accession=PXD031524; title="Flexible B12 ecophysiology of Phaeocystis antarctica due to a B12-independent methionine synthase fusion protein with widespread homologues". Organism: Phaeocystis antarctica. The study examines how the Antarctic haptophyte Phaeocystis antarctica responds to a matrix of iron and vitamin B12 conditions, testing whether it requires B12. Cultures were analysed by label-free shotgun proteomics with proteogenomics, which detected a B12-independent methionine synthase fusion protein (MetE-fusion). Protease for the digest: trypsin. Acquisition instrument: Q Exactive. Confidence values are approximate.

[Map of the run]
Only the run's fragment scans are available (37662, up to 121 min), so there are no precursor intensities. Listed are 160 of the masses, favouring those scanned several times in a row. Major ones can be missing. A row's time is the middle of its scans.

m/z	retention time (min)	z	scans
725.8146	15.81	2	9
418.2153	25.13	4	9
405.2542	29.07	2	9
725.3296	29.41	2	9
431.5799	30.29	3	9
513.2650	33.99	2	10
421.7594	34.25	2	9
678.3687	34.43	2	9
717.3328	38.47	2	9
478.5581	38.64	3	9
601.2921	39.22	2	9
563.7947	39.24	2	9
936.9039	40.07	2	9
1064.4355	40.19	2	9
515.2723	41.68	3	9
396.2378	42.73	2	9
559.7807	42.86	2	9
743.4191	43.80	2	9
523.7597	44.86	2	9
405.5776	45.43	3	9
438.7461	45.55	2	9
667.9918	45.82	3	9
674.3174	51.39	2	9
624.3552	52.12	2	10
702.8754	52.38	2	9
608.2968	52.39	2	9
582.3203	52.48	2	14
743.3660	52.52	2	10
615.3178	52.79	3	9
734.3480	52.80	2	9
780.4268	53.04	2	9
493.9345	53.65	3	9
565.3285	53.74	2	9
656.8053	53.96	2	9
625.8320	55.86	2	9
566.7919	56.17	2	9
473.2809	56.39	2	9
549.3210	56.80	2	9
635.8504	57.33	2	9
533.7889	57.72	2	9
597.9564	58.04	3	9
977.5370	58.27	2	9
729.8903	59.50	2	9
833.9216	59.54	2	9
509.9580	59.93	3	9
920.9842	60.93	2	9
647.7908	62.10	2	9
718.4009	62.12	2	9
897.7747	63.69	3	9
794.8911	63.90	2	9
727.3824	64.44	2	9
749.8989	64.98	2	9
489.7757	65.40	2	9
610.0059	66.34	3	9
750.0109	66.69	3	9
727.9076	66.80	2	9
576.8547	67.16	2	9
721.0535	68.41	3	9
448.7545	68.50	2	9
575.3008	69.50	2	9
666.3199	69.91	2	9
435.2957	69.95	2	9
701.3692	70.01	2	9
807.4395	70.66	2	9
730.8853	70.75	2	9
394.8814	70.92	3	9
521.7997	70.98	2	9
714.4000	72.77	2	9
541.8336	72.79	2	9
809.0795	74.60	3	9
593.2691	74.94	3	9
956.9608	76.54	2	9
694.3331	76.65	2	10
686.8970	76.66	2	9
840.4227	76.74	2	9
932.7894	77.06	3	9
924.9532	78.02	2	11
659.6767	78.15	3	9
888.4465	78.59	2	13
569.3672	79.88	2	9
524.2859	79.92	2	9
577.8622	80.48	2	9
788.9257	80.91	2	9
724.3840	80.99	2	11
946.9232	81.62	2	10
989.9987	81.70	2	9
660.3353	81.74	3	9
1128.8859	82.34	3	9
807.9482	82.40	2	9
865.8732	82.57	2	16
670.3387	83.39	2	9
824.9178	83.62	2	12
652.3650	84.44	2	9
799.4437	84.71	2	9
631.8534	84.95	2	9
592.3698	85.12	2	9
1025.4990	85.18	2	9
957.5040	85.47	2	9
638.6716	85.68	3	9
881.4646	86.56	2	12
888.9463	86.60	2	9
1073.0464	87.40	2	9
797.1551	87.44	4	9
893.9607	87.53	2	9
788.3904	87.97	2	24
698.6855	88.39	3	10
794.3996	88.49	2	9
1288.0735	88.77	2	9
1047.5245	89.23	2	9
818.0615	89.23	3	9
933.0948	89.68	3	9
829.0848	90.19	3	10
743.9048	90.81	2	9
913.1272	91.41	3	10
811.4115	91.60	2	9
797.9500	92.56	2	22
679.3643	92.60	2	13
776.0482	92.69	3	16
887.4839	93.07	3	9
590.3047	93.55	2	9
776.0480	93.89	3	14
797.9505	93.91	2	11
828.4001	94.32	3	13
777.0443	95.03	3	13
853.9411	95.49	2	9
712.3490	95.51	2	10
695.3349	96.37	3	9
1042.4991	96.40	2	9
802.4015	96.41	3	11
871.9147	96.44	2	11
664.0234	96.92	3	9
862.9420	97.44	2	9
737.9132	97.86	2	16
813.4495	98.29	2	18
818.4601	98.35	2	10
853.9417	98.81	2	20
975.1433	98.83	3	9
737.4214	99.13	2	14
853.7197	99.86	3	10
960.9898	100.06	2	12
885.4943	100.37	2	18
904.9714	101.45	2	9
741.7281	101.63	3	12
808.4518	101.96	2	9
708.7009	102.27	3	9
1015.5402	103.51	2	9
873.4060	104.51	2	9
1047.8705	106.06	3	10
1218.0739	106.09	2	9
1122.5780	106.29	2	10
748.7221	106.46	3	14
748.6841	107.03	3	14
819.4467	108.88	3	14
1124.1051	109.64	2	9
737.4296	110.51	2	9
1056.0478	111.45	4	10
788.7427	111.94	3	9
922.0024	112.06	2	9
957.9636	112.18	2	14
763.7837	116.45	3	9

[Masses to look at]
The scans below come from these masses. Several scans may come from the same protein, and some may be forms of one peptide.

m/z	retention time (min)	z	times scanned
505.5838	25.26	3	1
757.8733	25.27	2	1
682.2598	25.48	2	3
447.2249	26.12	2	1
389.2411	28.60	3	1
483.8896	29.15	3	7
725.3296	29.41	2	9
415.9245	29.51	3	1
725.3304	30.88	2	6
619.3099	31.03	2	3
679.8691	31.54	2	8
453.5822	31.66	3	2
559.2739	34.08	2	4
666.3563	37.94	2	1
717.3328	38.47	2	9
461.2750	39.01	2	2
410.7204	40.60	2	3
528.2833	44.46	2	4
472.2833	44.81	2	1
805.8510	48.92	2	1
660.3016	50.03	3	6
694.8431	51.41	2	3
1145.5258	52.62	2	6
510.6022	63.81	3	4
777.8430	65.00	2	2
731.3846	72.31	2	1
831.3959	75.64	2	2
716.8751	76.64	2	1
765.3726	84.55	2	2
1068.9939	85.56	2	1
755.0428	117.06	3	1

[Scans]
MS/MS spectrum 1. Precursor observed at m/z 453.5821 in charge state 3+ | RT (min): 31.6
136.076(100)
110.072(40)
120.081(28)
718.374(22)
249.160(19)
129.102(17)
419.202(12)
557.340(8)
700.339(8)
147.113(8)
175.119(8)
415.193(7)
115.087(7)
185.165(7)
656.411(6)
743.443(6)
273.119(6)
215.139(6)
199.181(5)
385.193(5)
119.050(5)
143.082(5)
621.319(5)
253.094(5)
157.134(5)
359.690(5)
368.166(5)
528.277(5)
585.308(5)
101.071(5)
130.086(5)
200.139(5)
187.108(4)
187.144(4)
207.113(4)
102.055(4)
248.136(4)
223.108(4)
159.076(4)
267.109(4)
Identified fragments: a2 115.087, y1-H2O 129.102, y1-NH3 130.086, b2 143.082, y1 147.113, y2-H2O 200.139, y8^2 359.690, b5 415.193, b6 528.277, y7 621.319, y8 718.374
Rank 1: AASANIIPSSTGAAK
Posterior probability: 0.90

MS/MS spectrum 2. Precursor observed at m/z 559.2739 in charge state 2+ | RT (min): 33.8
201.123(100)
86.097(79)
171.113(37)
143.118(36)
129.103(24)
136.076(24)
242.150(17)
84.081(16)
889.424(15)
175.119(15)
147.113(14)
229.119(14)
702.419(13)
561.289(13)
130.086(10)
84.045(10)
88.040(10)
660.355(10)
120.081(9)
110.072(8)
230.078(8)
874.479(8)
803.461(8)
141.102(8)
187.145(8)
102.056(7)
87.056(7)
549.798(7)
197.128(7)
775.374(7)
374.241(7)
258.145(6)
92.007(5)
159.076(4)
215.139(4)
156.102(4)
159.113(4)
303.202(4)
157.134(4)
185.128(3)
Identified fragments: immonium E-H2O 84.045, immonium K-NH3 84.081, immonium L/I 86.097, immonium N 87.056, a1 88.040, immonium E 102.056, y1-H2O 129.103, y1-NH3 130.086, y1 147.113, a2 201.123, b2 229.119, int. ND 230.078, y2-H2O 258.145, y5 561.289, y6 660.355, y7 775.374, y8 889.424
Rank 1: DINDVGDIEK
Posterior probability: 0.99

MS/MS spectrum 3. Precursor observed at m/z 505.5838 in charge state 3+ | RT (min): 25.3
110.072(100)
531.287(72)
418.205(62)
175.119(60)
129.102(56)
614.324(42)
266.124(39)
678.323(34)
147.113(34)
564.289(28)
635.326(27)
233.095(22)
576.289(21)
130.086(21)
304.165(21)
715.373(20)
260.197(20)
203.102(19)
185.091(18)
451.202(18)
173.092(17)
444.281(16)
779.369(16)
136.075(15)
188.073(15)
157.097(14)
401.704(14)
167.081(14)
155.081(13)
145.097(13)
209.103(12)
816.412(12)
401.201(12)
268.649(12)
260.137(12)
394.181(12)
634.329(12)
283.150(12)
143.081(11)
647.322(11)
Identified fragments: immonium H 110.072, int. AT-CO 145.097, int. AT-H2O 155.081, int. AT 173.092, y1 175.119, int. TT-H2O 185.091, int. TT 203.102, b3 266.124, y2 304.165, b4 394.181, y3 418.205, b5 451.202, y4 531.287, b6 564.289, y5-CH4SO 614.324, b7 635.326, y5 678.323, y6-CH4SO 715.373, y6 779.369
Rank 1: AGHQGLATTM[+15.9949]INER
Posterior probability: 0.99

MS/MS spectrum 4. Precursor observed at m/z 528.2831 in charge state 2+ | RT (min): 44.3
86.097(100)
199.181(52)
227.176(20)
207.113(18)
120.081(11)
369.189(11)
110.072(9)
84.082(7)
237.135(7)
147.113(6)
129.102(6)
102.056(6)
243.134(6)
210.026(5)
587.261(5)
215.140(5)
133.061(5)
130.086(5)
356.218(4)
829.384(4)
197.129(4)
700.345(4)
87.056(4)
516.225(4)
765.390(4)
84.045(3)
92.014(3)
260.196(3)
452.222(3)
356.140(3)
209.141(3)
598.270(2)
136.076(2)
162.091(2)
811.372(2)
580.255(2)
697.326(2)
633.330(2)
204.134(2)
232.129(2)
Identified fragments: immonium E-H2O 84.045, immonium L/I 86.097, immonium N 87.056, immonium E 102.056, immonium H 110.072, y1 133.061, a2 199.181, int. HV-CO 209.141, int. LE-CO 215.140, b2 227.176, y2 232.129, int. HV 237.135, int. LE 243.134, int. AM[+15.9949]H 356.140, b3 356.218, y3 369.189, y4-CH4SO 452.222, y4 516.225, y5 587.261, y6 700.345, y7-CH4SO 765.390, y7-H2O 811.372, y7 829.384
Rank 1: LLELAM[+15.9949]HVN
Posterior probability: 0.99

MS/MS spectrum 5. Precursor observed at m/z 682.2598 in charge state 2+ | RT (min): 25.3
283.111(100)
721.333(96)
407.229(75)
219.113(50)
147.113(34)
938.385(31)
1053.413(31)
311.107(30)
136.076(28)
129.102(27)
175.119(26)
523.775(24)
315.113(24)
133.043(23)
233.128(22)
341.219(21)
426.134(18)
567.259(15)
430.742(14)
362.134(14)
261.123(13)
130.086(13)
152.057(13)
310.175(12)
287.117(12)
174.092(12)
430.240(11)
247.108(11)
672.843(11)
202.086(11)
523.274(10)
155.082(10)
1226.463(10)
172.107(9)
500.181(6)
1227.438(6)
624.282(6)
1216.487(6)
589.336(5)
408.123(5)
Identified fragments: y1-H2O 129.102, y1-NH3 130.086, immonium C(cam) 133.043, immonium Y 136.076, y1 147.113, int. PG 155.082, int. PY-CO 233.128, b2-CH4SO 247.108, int. PY 261.123, a2 283.111, y2 310.175, b2 311.107, int. GC[+57.0215]P 315.113, b3-CH4SO 362.134, y3 407.229, b3-H2O 408.123, b3 426.134, y4 567.259, y5 624.282, y6 721.333, y8 938.385, y9 1053.413, y10 1216.487
Rank 1: M[+15.9949]YDGC[+57.0215]PGC[+57.0215]PYK
Posterior probability: 0.99

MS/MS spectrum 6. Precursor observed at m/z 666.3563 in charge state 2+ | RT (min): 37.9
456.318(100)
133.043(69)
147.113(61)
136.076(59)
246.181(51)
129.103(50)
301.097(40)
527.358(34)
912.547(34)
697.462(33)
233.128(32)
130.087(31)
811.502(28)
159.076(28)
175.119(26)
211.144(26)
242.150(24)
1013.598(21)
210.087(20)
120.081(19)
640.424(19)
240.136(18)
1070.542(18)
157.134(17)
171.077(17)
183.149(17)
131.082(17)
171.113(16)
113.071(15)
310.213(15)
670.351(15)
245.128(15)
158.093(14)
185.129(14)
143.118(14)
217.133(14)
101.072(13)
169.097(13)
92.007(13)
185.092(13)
Identified fragments: y1-H2O 129.103, y1-NH3 130.087, a2 131.082, immonium C(cam) 133.043, int. GL-CO 143.118, y1 147.113, int. LA-CO 157.134, b2 159.076, int. AP 169.097, int. GL 171.113, int. PI-CO 183.149, int. LA 185.129, int. PI 211.144, int. GLA 242.150, y2 246.181, b3-H2O 301.097, int. PIV 310.213, y4 456.318, y5 527.358, y7 697.462, y8 811.502, y9 912.547, y10 1013.598
Rank 1: ASC[+57.0215]TTNGLAPIVK
Posterior probability: 0.99

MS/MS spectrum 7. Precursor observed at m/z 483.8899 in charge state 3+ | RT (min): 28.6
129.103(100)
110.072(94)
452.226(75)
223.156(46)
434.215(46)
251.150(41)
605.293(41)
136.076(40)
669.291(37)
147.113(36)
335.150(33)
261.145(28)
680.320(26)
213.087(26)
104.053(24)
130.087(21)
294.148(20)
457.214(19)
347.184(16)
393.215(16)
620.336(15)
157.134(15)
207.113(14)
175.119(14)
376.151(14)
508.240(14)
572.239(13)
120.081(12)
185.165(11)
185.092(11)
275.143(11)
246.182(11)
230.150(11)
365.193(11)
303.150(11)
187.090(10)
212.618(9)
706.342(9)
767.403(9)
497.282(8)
Identified fragments: immonium M 104.053, immonium H 110.072, y1-H2O 129.103, y1-NH3 130.087, immonium Y 136.076, y1 147.113, int. SP 185.092, int. PD 213.087, a2 223.156, y2-CH4SO 230.150, b2 251.150, b5^2 275.143, y2 294.148, y5-CH4SO^2 303.150, y5^2 335.150, b3-H2O 347.184, b3 365.193, int. PDY 376.151, y3-CH4SO 393.215, b4-H2O 434.215, b4 452.226, y3 457.214, y4-CH4SO 508.240, y4 572.239, y5-CH4SO 605.293, y5 669.291, b6 680.320, y6-CH4SO 706.342
Rank 1: HINSPMTPDYM[+15.9949]K
Posterior probability: 0.99

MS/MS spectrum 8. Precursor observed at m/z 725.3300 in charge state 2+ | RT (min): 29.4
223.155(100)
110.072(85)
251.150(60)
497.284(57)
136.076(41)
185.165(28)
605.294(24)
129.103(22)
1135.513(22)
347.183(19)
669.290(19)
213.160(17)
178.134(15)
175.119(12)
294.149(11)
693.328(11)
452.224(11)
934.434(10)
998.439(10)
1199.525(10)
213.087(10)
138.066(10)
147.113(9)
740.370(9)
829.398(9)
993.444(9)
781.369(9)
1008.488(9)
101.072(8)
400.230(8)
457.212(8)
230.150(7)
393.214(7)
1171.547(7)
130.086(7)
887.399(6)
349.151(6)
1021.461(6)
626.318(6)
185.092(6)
Same neutral mass as scan 7, in a different charge state. Recurring here: scan 7's b2, b4, y1, y2, y3 and y5.
Identified fragments: immonium H 110.072, y1-H2O 129.103, y1-NH3 130.086, immonium Y 136.076, y1 147.113, int. SP 185.092, int. PD 213.087, a2 223.155, y2-CH4SO 230.150, b2 251.150, y2 294.149, b3-H2O 347.183, y3-CH4SO 393.214, b4 452.224, y3 457.212, y5-CH4SO 605.294, y5 669.290, prec-CH4SO^2 693.328, b7 781.369, y8-CH4SO 934.434, b9 993.444, y8 998.439, y9-CH4SO 1021.461, y10-CH4SO 1135.513, y10 1199.525
Rank 1: HINSPMTPDYM[+15.9949]K
Posterior probability: 0.99

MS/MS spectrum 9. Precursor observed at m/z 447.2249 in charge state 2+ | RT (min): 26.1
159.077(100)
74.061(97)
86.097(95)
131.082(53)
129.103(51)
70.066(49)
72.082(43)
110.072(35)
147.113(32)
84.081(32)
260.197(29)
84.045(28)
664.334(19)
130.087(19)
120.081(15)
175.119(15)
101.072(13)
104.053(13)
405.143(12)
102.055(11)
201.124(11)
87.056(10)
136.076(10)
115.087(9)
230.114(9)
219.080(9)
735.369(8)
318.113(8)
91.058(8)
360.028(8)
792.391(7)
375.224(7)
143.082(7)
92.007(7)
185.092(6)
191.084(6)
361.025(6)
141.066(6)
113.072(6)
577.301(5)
Identified fragments: a1 74.061, immonium K-NH3 84.081, immonium L/I 86.097, immonium M 104.053, y1-H2O 129.103, y1-NH3 130.087, a2 131.082, b2-H2O 141.066, y1 147.113, b2 159.077, int. SM-CO 191.084, int. SM 219.080, b3 230.114, y2 260.197, int. MAD 318.113, y3 375.224, int. SMAD 405.143, y5 577.301, y6 664.334, y7 735.369, y8 792.391
Rank 1: TGASMADIK
Posterior probability: 0.99

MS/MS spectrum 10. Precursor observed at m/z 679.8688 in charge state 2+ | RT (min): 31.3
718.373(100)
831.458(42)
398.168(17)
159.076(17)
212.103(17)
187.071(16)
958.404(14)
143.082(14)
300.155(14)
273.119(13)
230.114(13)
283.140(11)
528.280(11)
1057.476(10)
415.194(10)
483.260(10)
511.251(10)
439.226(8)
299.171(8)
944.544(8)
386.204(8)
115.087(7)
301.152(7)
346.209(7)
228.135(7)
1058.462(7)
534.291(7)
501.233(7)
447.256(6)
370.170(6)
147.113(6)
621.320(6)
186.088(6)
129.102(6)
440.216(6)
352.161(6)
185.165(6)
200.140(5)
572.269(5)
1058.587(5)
Same neutral mass as scan 1, in a different charge state and at about the same time. Shared peaks include that scan's b2, b5, b6, y1, y7 and y8.
Identified fragments: a2 115.087, y1-H2O 129.102, b2 143.082, y1 147.113, int. AS 159.076, int. AN 186.088, y2-H2O 200.140, b3-H2O 212.103, int. NI 228.135, b3 230.114, int. SAN 273.119, b4-H2O 283.140, int. ANI 299.171, b4 301.152, y4 346.209, int. SANI 386.204, b5-NH3 398.168, b5 415.194, y5 447.256, int. PSSTGA 501.233, b6-NH3 511.251, b6 528.280, y6 534.291, y7 621.320, y8 718.373, y9 831.458, y10 944.544, y11 1058.587
Rank 1: AASANIIPSSTGAAK
Posterior probability: 0.99

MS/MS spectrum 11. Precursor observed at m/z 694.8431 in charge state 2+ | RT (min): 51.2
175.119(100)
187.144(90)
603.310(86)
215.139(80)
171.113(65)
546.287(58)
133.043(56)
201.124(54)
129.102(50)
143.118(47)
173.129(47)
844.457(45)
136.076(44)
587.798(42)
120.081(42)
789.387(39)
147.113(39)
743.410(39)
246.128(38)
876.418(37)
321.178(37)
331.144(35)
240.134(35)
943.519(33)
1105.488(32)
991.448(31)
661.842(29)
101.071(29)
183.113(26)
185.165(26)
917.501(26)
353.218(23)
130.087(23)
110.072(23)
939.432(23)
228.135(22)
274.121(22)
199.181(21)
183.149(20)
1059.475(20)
Identified fragments: y1-H2O 129.102, y1-NH3 130.087, a2 143.118, y1 147.113, b2 171.113, y3 321.178, y6 546.287, y7 603.310, y8 789.387, y9 876.418, y10 991.448, y11 1105.488
Rank 1: LGLNDSWGPGASSK
Posterior probability: 0.99

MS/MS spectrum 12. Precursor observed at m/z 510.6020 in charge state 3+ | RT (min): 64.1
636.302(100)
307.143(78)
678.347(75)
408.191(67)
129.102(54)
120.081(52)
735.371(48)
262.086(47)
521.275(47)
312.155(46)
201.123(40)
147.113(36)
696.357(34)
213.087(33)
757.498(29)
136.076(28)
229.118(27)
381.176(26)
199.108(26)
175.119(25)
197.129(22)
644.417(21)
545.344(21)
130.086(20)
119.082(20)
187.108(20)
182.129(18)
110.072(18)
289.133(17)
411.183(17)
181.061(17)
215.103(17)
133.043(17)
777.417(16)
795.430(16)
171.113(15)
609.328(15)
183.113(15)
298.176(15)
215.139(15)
Identified fragments: y1-H2O 129.102, y1-NH3 130.086, immonium C(cam) 133.043, y1 147.113, int. PT-CO 171.113, int. VS 187.108, b2 197.129, int. PT 199.108, int. DL-CO 201.123, int. PD 213.087, int. DV 215.103, int. LT 215.139, int. DL 229.118, int. TC[+57.0215] 262.086, y2-H2O 289.133, b3 298.176, y2 307.143, int. PDV 312.155, y3 408.191, y4 521.275, b6 609.328, y5 636.302, b7-H2O 678.347, b7 696.357, y6 735.371, b8-H2O 777.417, b8 795.430
Rank 1: VPTPDVSVVDLTC[+57.0215]K
Posterior probability: 0.99

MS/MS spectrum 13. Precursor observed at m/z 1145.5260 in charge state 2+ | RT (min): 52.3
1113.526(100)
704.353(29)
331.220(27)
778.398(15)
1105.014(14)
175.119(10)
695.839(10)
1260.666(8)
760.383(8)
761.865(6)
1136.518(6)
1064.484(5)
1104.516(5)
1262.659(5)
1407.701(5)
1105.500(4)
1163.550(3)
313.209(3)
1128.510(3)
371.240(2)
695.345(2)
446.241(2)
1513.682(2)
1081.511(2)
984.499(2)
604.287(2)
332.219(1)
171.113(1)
Identified fragments: b2 171.113, y1 175.119, y2-H2O 313.209, y2 331.220, y12-H2O^2 695.345, y12-NH3^2 695.839, y12^2 704.353, y6-H2O 760.383, y13^2 761.865, y6 778.398, y9-NH3 1064.484, y9 1081.511, prec-CH4SO^2 1113.526, prec-H2O^2 1136.518, y10-NH3 1163.550, y12 1407.701
Rank 1: GIM[+15.9949]GYTEDQVVSTDFQGDRR
Posterior probability: 0.90

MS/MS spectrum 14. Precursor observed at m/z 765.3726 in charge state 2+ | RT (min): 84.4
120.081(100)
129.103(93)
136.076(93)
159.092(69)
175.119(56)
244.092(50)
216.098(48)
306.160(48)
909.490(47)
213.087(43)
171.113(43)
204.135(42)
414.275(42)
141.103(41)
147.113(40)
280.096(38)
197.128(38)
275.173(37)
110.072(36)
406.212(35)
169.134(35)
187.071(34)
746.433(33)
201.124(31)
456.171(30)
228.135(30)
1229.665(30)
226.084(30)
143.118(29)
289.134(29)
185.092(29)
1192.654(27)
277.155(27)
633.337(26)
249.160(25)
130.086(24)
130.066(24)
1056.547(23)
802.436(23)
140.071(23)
Identified fragments: immonium F 120.081, y1-H2O 129.103, y1-NH3 130.086, immonium Y 136.076, y1 147.113, y2 204.135, b2-H2O 213.087, y3 275.173, y4 406.212, b4-H2O 456.171, y6 633.337, y7 746.433, y8 909.490, y9 1056.547
Rank 1: ETNEFYLNLMAGK
Posterior probability: 0.99

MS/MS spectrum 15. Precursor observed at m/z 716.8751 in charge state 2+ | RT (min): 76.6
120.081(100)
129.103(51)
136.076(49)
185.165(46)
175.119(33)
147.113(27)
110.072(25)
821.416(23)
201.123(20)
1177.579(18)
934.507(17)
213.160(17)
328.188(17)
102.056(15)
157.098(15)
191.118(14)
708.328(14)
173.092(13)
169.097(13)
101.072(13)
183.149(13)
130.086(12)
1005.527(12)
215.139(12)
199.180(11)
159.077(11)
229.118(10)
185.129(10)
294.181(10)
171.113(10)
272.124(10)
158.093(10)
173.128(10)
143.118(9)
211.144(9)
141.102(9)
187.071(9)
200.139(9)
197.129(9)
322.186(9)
Identified fragments: immonium Q 101.072, immonium E 102.056, immonium F 120.081, a2 129.103, b2 157.098, y1-NH3 158.093, int. DA-CO 159.077, y1 175.119, int. AL 185.129, int. DA 187.071, int. VGD 272.124, y2 322.186, y5 708.328, y6 821.416, y7 934.507, y8 1005.527, y10 1177.579
Rank 1: VGVGDALLQEEFR
Posterior probability: 0.99

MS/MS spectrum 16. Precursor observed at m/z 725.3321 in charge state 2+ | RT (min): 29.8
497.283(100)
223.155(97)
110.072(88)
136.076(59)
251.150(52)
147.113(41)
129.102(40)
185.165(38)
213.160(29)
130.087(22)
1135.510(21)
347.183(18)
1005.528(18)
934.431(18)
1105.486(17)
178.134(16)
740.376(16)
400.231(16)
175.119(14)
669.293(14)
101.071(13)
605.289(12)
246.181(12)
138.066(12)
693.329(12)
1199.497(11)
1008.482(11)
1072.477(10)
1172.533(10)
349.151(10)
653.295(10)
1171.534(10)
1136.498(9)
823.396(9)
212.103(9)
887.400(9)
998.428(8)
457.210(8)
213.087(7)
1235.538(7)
The same neutral mass as scan 7, in a different charge state. The peaks in common include scan 7's b2, y1, y3 and y5.
Identified fragments: immonium H 110.072, y1-H2O 129.102, y1-NH3 130.087, immonium Y 136.076, y1 147.113, int. PD 213.087, a2 223.155, b2 251.150, b3-H2O 347.183, y3 457.210, y5-CH4SO 605.289, y5 669.293, prec-CH4SO^2 693.329, y8-CH4SO 934.431, y8 998.428, y10-CH4SO 1135.510, y10 1199.497
Rank 1: HINSPMTPDYM[+15.9949]K
Posterior probability: 0.80
Alternatives: HINSPM[+15.9949]TPDYMK [0.05]
Too few site-determining ions to place the modification firmly.

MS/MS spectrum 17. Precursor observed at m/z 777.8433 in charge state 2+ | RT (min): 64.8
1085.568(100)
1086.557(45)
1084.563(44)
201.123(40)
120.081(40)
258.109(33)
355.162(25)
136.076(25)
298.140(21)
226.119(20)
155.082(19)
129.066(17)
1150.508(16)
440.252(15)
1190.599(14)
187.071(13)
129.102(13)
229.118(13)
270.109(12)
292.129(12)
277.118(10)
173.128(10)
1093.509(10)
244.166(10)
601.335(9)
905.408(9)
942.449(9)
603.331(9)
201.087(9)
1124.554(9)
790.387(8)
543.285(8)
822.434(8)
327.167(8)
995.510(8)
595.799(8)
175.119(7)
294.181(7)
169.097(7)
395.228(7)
Identified fragments: immonium F 120.081, b2 129.066, y1-H2O 129.102, b3 258.109, y2 294.181, y3 395.228, y6 790.387, y7 905.408, y10 1150.508
Rank 1: AGEFGSTDFTM[+15.9949]TFK
Posterior probability: 0.99

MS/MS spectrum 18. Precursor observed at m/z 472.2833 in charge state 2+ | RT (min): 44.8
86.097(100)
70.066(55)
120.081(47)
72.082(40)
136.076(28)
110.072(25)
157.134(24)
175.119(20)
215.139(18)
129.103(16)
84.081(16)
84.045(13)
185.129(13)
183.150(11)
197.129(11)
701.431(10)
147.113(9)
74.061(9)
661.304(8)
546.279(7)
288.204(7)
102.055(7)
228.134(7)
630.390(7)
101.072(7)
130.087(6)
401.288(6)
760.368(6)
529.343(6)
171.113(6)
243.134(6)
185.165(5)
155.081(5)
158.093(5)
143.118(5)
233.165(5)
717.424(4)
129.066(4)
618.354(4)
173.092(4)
Identified fragments: immonium T 74.061, immonium E-H2O 84.045, immonium L/I 86.097, immonium Q 101.072, a1 102.055, y1-NH3 158.093, y1 175.119, a2 215.139, b2 243.134, y2 288.204, y3 401.288, y4 529.343, y5 630.390, y6 701.431
Rank 1: ELATQILR
Posterior probability: 0.99

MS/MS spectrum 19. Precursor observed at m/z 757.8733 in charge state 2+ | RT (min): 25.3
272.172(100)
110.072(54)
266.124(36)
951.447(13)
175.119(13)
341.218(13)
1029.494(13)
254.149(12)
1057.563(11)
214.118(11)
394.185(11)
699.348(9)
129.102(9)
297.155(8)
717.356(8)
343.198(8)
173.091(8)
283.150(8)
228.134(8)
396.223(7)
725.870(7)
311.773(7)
The same neutral mass as scan 3, at another charge and at about the same time. The peaks in common include scan 3's b3, b4 and y1.
Identified fragments: immonium H 110.072, y1 175.119, b3 266.124, int. GLAT 343.198, b4 394.185, prec-CH4SO^2 725.870, y8 951.447, y10-CH4SO 1057.563
Rank 1: AGHQGLATTM[+15.9949]INER
Posterior probability: 0.90

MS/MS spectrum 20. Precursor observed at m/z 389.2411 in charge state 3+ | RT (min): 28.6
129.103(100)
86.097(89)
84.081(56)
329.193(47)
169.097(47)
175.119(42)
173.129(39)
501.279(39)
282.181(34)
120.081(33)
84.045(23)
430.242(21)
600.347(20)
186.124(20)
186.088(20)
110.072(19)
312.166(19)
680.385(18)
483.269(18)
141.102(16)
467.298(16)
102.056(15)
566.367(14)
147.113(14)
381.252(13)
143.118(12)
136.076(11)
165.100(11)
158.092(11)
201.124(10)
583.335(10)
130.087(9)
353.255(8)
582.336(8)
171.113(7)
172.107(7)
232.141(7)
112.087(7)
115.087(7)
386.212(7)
Identified fragments: immonium K-NH3 84.081, immonium L/I 86.097, immonium R-NH3 112.087, int. VA-CO 143.118, y1-NH3 158.092, y3^2 165.100, b2-NH3 169.097, int. VA 171.113, y1 175.119, b2 186.124, y2 232.141, int. PAI 282.181, y3-NH3 312.166, y3 329.193, int. PAIV 381.252, y4 430.242, b5 467.298, y5-H2O 483.269, y5 501.279, b6 566.367, y6-H2O 582.336, y6 600.347
Rank 1: GKPAIVVATPGR
Posterior probability: 0.99

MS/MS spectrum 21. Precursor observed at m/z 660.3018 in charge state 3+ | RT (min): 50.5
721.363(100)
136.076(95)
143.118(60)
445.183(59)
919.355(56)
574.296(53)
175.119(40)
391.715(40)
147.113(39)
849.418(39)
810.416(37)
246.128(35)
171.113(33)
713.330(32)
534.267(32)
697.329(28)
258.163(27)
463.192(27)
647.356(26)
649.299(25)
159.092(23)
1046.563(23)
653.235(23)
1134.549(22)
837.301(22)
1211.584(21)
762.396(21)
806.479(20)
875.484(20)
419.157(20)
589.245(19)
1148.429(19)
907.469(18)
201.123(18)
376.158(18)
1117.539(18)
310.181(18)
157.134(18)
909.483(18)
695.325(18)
Identified fragments: -
Rank 1: unassigned

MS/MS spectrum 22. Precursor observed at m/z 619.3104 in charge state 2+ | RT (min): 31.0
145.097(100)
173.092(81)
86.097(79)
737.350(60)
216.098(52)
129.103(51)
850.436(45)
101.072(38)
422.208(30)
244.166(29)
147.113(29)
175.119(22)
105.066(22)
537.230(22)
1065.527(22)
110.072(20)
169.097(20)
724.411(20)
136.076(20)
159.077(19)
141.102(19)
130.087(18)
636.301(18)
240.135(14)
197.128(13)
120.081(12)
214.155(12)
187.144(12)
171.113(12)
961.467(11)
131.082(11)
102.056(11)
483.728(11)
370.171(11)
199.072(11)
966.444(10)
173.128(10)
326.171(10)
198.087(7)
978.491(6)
Identified fragments: immonium L/I 86.097, immonium Q 101.072, y1-H2O 129.103, y1-NH3 130.087, int. AS-CO 131.082, a2 145.097, y1 147.113, int. AS 159.077, b2 173.092, int. SQ-H2O 198.087, int. SQ 216.098, b4-H2O 370.171, y4 422.208, y5 537.230, y6 636.301, y7 737.350, y8 850.436, y9-NH3 961.467, y9 978.491, y10 1065.527
Rank 1: TASQLTVDGSMK
Posterior probability: 0.99

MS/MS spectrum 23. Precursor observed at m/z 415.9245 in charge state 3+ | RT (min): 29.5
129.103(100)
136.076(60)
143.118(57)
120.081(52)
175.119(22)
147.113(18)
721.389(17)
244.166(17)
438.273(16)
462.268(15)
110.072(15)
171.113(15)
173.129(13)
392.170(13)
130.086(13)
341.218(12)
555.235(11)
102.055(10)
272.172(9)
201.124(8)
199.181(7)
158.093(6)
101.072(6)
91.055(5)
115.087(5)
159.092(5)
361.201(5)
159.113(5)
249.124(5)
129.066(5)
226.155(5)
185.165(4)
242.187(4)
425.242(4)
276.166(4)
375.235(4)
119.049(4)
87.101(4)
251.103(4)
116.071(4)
Identified fragments: y1-H2O 129.103, y1-NH3 130.086, a2 143.118, y1 147.113, b2 171.113, y2-H2O 226.155, y2 244.166, y3 341.218, y7^2 361.201, y8^2 425.242, y4 438.273, y7 721.389
Rank 1: AVLLKPDAPPPK
Posterior probability: 0.99

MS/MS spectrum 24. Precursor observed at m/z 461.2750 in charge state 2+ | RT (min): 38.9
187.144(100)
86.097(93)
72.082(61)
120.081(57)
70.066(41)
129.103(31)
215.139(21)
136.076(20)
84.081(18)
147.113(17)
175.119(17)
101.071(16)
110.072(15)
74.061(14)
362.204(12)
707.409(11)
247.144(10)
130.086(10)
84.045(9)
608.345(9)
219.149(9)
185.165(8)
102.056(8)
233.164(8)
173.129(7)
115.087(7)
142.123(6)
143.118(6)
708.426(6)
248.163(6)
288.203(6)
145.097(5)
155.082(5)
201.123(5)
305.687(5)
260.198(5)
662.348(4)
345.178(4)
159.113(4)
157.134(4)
Identified fragments: immonium V 72.082, a1 74.061, immonium K-NH3 84.081, immonium L/I 86.097, immonium F 120.081, y1-H2O 129.103, y1-NH3 130.086, y1 147.113, a2 187.144, b2 215.139, int. VF-CO 219.149, int. VF 247.144, y2 248.163, y3-NH3 345.178, y3 362.204, y5 608.345, y6 707.409
Rank 1: TIVFVNTK
Posterior probability: 0.98

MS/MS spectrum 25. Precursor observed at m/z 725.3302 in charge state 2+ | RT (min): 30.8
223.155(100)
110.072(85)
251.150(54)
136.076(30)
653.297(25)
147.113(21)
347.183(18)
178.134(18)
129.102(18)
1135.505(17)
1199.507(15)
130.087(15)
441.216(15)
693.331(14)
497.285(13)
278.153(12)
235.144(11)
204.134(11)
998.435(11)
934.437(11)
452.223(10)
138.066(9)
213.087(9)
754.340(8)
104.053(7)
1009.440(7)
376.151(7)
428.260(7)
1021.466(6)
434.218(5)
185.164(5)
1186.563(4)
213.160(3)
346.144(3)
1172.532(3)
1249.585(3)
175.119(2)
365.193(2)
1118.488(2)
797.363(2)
The same precursor as scan 8. A modification may sit on another residue here, which would move the fragments between the two sites. Shared peaks include that scan's b2, b4, y1, y8 and y10.
Identified fragments: immonium M 104.053, immonium H 110.072, y1-H2O 129.102, y1-NH3 130.087, immonium Y 136.076, y1 147.113, int. PD 213.087, a2 223.155, b2 251.150, y2 278.153, int. PM[+15.9949]T 346.144, b3-H2O 347.183, b3 365.193, int. PDY 376.151, b4-H2O 434.218, y3 441.216, b4 452.223, y5 653.297, prec-CH4SO^2 693.331, y6 754.340, b7 797.363, y8-CH4SO 934.437, y8 998.435, b9 1009.440, y9-CH4SO 1021.466, y10-CH4SO 1135.505, y10 1199.507
Rank 1: HINSPM[+15.9949]TPDYMK
Posterior probability: 0.99

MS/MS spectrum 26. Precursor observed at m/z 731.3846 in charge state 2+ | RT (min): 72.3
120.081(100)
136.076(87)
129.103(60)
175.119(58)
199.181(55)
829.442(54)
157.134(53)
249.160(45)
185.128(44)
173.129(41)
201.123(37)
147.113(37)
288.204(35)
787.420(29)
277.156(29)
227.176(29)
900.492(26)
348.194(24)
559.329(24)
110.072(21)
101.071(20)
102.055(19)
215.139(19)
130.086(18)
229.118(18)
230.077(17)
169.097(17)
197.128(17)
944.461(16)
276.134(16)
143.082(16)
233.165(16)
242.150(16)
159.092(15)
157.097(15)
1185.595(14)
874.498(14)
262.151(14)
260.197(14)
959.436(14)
Identified fragments: immonium F 120.081, y1-H2O 129.103, y1-NH3 130.086, y1 147.113, a2 157.134, b2 185.128, y2 260.197, y5 559.329, y7 787.420, y8 900.492
Rank 1: IADNFLNNPAMLK as its M+1 isotope
Posterior probability: 0.98

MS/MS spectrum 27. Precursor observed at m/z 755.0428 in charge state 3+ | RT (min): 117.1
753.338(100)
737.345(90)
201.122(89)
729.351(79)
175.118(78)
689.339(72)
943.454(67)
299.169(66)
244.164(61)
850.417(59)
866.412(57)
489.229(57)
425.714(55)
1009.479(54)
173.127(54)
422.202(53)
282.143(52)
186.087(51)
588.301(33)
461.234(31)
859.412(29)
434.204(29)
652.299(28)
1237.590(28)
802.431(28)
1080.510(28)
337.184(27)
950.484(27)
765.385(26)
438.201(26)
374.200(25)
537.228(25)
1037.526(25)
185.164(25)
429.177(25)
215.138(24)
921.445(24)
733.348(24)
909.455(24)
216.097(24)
Against scan 22, this peptide measures about 1025.50 Da heavier. Recurring here: scan 22's y4, y5, y7 and y8.
Identified fragments: int. TV-CO 173.127, b2 186.087, int. TV 201.122, int. LT 215.138, int. SQ 216.097, b3-NH3 282.143, b3 299.169, y4 422.202, y8^2 425.714, b4-NH3 429.177, b8-NH3^2 434.204, y5 537.228, b7-H2O 729.351, y7 737.345, y8 850.417, b8-H2O 866.412, y18^2 909.455, b18^2 921.445, b10-NH3 1009.479, y12 1237.590
Rank 1: QGLM[+15.9949]TTVHAATASQLTVDGSMK
Posterior probability: 0.90

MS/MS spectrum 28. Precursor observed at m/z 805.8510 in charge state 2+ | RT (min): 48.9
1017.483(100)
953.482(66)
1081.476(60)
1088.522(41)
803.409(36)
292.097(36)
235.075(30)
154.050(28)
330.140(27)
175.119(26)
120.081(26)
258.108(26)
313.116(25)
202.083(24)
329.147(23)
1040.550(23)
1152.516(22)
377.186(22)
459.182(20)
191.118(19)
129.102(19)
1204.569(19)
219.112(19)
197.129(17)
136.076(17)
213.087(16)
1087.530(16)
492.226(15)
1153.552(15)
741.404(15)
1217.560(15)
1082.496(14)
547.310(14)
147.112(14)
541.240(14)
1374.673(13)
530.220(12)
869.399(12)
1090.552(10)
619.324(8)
Identified fragments: y1 175.119, b2 202.083, b3-NH3 313.116, int. QEA 329.147, b3 330.140, b4 459.182, b5 530.220, y8^2 541.240, y5-CH4SO 619.324, y6 869.399, y8-CH4SO 1017.483, y8 1081.476, y9-CH4SO 1088.522, y9 1152.516, y10-CH4SO 1217.560
Rank 1: SNQEAPDWLM[+15.9949]TM[+15.9949]R
Posterior probability: 0.99

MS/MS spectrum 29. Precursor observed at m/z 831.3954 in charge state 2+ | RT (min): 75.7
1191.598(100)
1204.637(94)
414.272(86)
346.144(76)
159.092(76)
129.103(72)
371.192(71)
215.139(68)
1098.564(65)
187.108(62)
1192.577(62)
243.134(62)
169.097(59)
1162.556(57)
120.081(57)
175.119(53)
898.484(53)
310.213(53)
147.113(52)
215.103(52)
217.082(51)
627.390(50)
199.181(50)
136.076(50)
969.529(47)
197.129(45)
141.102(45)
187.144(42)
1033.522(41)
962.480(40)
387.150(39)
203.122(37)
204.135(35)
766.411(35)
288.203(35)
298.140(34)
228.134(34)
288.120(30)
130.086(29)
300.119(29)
Identified fragments: y1-H2O 129.103, y1-NH3 130.086, y1 147.113, immonium W 159.092, y2-NH3 187.108, y2 204.135, y11 1192.577
Rank 1: ATPAESDGAIMEWVGK
Posterior probability: 0.60

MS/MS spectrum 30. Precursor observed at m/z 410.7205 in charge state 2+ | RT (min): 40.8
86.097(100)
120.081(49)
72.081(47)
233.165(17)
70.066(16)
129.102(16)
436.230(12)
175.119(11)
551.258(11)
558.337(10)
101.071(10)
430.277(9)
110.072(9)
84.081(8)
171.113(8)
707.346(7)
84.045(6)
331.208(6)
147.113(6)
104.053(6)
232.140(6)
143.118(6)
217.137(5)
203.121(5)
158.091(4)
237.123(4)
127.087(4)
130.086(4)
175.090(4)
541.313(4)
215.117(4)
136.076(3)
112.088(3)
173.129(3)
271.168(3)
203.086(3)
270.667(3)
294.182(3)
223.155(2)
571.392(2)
Identified fragments: immonium V 72.081, immonium L/I 86.097, immonium R-NH3 112.088, immonium F 120.081, a2 143.118, y1-NH3 158.091, b2 171.113, y1 175.119, y2-NH3 215.117, y2 232.140, y4 436.230, y5 551.258, y7 707.346
Rank 1: LGVN[+0.9840]GFGR
Posterior probability: 0.99

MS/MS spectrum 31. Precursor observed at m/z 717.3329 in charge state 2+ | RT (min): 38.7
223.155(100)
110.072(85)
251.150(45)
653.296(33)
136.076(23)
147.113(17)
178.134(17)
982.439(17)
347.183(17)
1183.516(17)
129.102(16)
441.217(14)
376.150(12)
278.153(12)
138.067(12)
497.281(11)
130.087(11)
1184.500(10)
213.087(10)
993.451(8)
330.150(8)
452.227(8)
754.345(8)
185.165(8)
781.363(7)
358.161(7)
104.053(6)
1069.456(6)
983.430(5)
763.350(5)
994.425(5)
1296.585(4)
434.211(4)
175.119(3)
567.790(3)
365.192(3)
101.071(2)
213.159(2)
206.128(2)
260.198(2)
Compared with scan 8, this peptide measures about 15.99 Da lighter. Shared peaks include that scan's b2, b4, b7, b9 and y1. Shifted by that mass: that scan's y2 to 278.153, y3 to 441.217, y5 to 653.296, y8 to 982.439, y10 to 1183.516.
Identified fragments: immonium M 104.053, immonium H 110.072, y1-H2O 129.102, y1-NH3 130.087, immonium Y 136.076, y1 147.113, int. PD 213.087, a2 223.155, b2 251.150, y2 278.153, int. PMT 330.150, b3-H2O 347.183, b3 365.192, int. PDY 376.150, b4-H2O 434.211, y3 441.217, b4 452.227, y5 653.296, y6 754.345, b7-H2O 763.350, b7 781.363, y8 982.439, b9 993.451, y9 1069.456, y10 1183.516, y11 1296.585
Rank 1: HINSPMTPDYMK
Posterior probability: 0.99

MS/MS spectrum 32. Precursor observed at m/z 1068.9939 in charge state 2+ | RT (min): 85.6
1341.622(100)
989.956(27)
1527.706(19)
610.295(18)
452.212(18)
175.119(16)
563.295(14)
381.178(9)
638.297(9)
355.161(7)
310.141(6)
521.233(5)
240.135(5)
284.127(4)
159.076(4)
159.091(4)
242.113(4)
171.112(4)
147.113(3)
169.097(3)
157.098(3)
Identified fragments: b2 159.076, immonium W 159.091, int. PA 169.097, y1 175.119, int. PGS 242.113, int. PPD 310.141, int. PDAA 355.161, int. PPDA 381.178, int. PPDAA 452.212, b6-H2O 521.233, y5 563.295, int. PPDAAW 638.297, y18^2 989.956, y12 1341.622, y13 1527.706
Rank 1: ASPPDAAWPAFEYGNPGSFR
Posterior probability: 0.90

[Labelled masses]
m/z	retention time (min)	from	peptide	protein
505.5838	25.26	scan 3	AGHQGLATTM[+15.9949]INER	RNA helicase (A0A7S0NDV5)
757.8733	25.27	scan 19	AGHQGLATTM[+15.9949]INER	RNA helicase (A0A7S0NDV5)
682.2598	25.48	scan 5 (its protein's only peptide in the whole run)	M[+15.9949]YDGC[+57.0215]PGC[+57.0215]PYK	Uncharacterized protein (A0A7S0H741) (rests on one peptide)
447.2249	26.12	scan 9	TGASMADIK	Glyceraldehyde-3-phosphate dehydrogenase (A0A7S0EMD8)
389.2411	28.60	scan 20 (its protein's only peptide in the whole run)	GKPAIVVATPGR	RNA helicase (A0A7S0NDS6) (rests on one peptide)
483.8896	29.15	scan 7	HINSPMTPDYM[+15.9949]K	Glyceraldehyde-3-phosphate dehydrogenase (A0A7S0EMD8)
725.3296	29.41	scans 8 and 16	HINSPMTPDYM[+15.9949]K	Glyceraldehyde-3-phosphate dehydrogenase (A0A7S0EMD8)
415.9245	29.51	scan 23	AVLLKPDAPPPK	Protoporphyrinogen oxidase (A0A7S0EFG3)
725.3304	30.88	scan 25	HINSPM[+15.9949]TPDYMK	Glyceraldehyde-3-phosphate dehydrogenase (A0A7S0EMD8)
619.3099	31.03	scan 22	TASQLTVDGSMK	Glyceraldehyde-3-phosphate dehydrogenase (A0A7S0EMD8)
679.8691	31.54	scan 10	AASANIIPSSTGAAK	Glyceraldehyde-3-phosphate dehydrogenase (A0A7S0EMD8)
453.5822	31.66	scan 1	AASANIIPSSTGAAK	Glyceraldehyde-3-phosphate dehydrogenase (A0A7S0EMD8)
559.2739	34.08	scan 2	DINDVGDIEK	inorganic diphosphatase (A0A7S0EXL4)
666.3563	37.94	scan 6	ASC[+57.0215]TTNGLAPIVK	Glyceraldehyde-3-phosphate dehydrogenase (A0A7S0EMD8)
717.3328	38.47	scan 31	HINSPMTPDYMK	Glyceraldehyde-3-phosphate dehydrogenase (A0A7S0EMD8)
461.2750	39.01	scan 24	TIVFVNTK	RNA helicase (A0A7S0NDV5)
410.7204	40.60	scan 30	LGVN[+0.9840]GFGR	Glyceraldehyde-3-phosphate dehydrogenase (A0A7S0EMD8)
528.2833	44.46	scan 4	LLELAM[+15.9949]HVN	Glyceraldehyde-3-phosphate dehydrogenase (A0A7S0EMD8)
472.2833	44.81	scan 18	ELATQILR	a variant or close relative of RNA helicase (A0A7S0NDV5)
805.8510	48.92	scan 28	SNQEAPDWLM[+15.9949]TM[+15.9949]R	RNA helicase (A0A7S0NDV5)
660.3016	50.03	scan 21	unknown	-
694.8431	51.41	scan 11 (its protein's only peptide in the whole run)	LGLNDSWGPGASSK	Uncharacterized protein (A0A7S0EWD1) (rests on one peptide)
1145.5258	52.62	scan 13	GIM[+15.9949]GYTEDQVVSTDFQGDRR	Glyceraldehyde-3-phosphate dehydrogenase (A0A7S0EMD8)
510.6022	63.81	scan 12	VPTPDVSVVDLTC[+57.0215]K	Glyceraldehyde-3-phosphate dehydrogenase (A0A7S0EMD8)
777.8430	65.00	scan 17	AGEFGSTDFTM[+15.9949]TFK	inorganic diphosphatase (A0A7S0EXL4)
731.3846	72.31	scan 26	IADNFLNNPAMLK as its M+1 isotope	RNA helicase (A0A7S0NDV5)
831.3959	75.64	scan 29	ATPAESDGAIMEWVGK (uncertain)	W2 domain-containing protein (A0A7S0EN83), if the peptide is right
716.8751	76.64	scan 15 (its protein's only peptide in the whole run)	VGVGDALLQEEFR	NAD(P)-binding domain-containing protein (A0A7S0ESZ0) (rests on one peptide)
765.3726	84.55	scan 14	ETNEFYLNLMAGK	inorganic diphosphatase (A0A7S0EXL4)
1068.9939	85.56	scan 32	ASPPDAAWPAFEYGNPGSFR	Protoporphyrinogen oxidase (A0A7S0EFG3)
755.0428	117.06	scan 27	QGLM[+15.9949]TTVHAATASQLTVDGSMK	Glyceraldehyde-3-phosphate dehydrogenase (A0A7S0EMD8)

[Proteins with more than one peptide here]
- Scans 1, 4, 6, 7, 8, 9, 10, 12, 13, 16, 22, 25, 27, 30 and 31: 10 peptides of Glyceraldehyde-3-phosphate dehydrogenase (PANT1444_LOCUS10262, A0A7S0EMD8). These scans cover residues 28-35, 54-65, 173-185, 195-216, 224-238, 258-271, 274-282, 296-315 and 348-356 of its 360 residues.
- Scans 2, 14 and 17: 3 peptides of inorganic diphosphatase (PANT1444_LOCUS14568, A0A7S0EXL4). These scans cover residues 50-63, 205-214 and 259-271 of its 280 residues.
- Scans 3, 18, 19, 24, 26 and 28: 5 peptides of RNA helicase (PANT1444_LOCUS19039, A0A7S0NDV5) or of its close relatives.
- Scans 23 and 32: 2 peptides of Protoporphyrinogen oxidase (PANT1444_LOCUS7479, A0A7S0EFG3). These scans cover residues 286-305 and 501-512 of its 611 residues.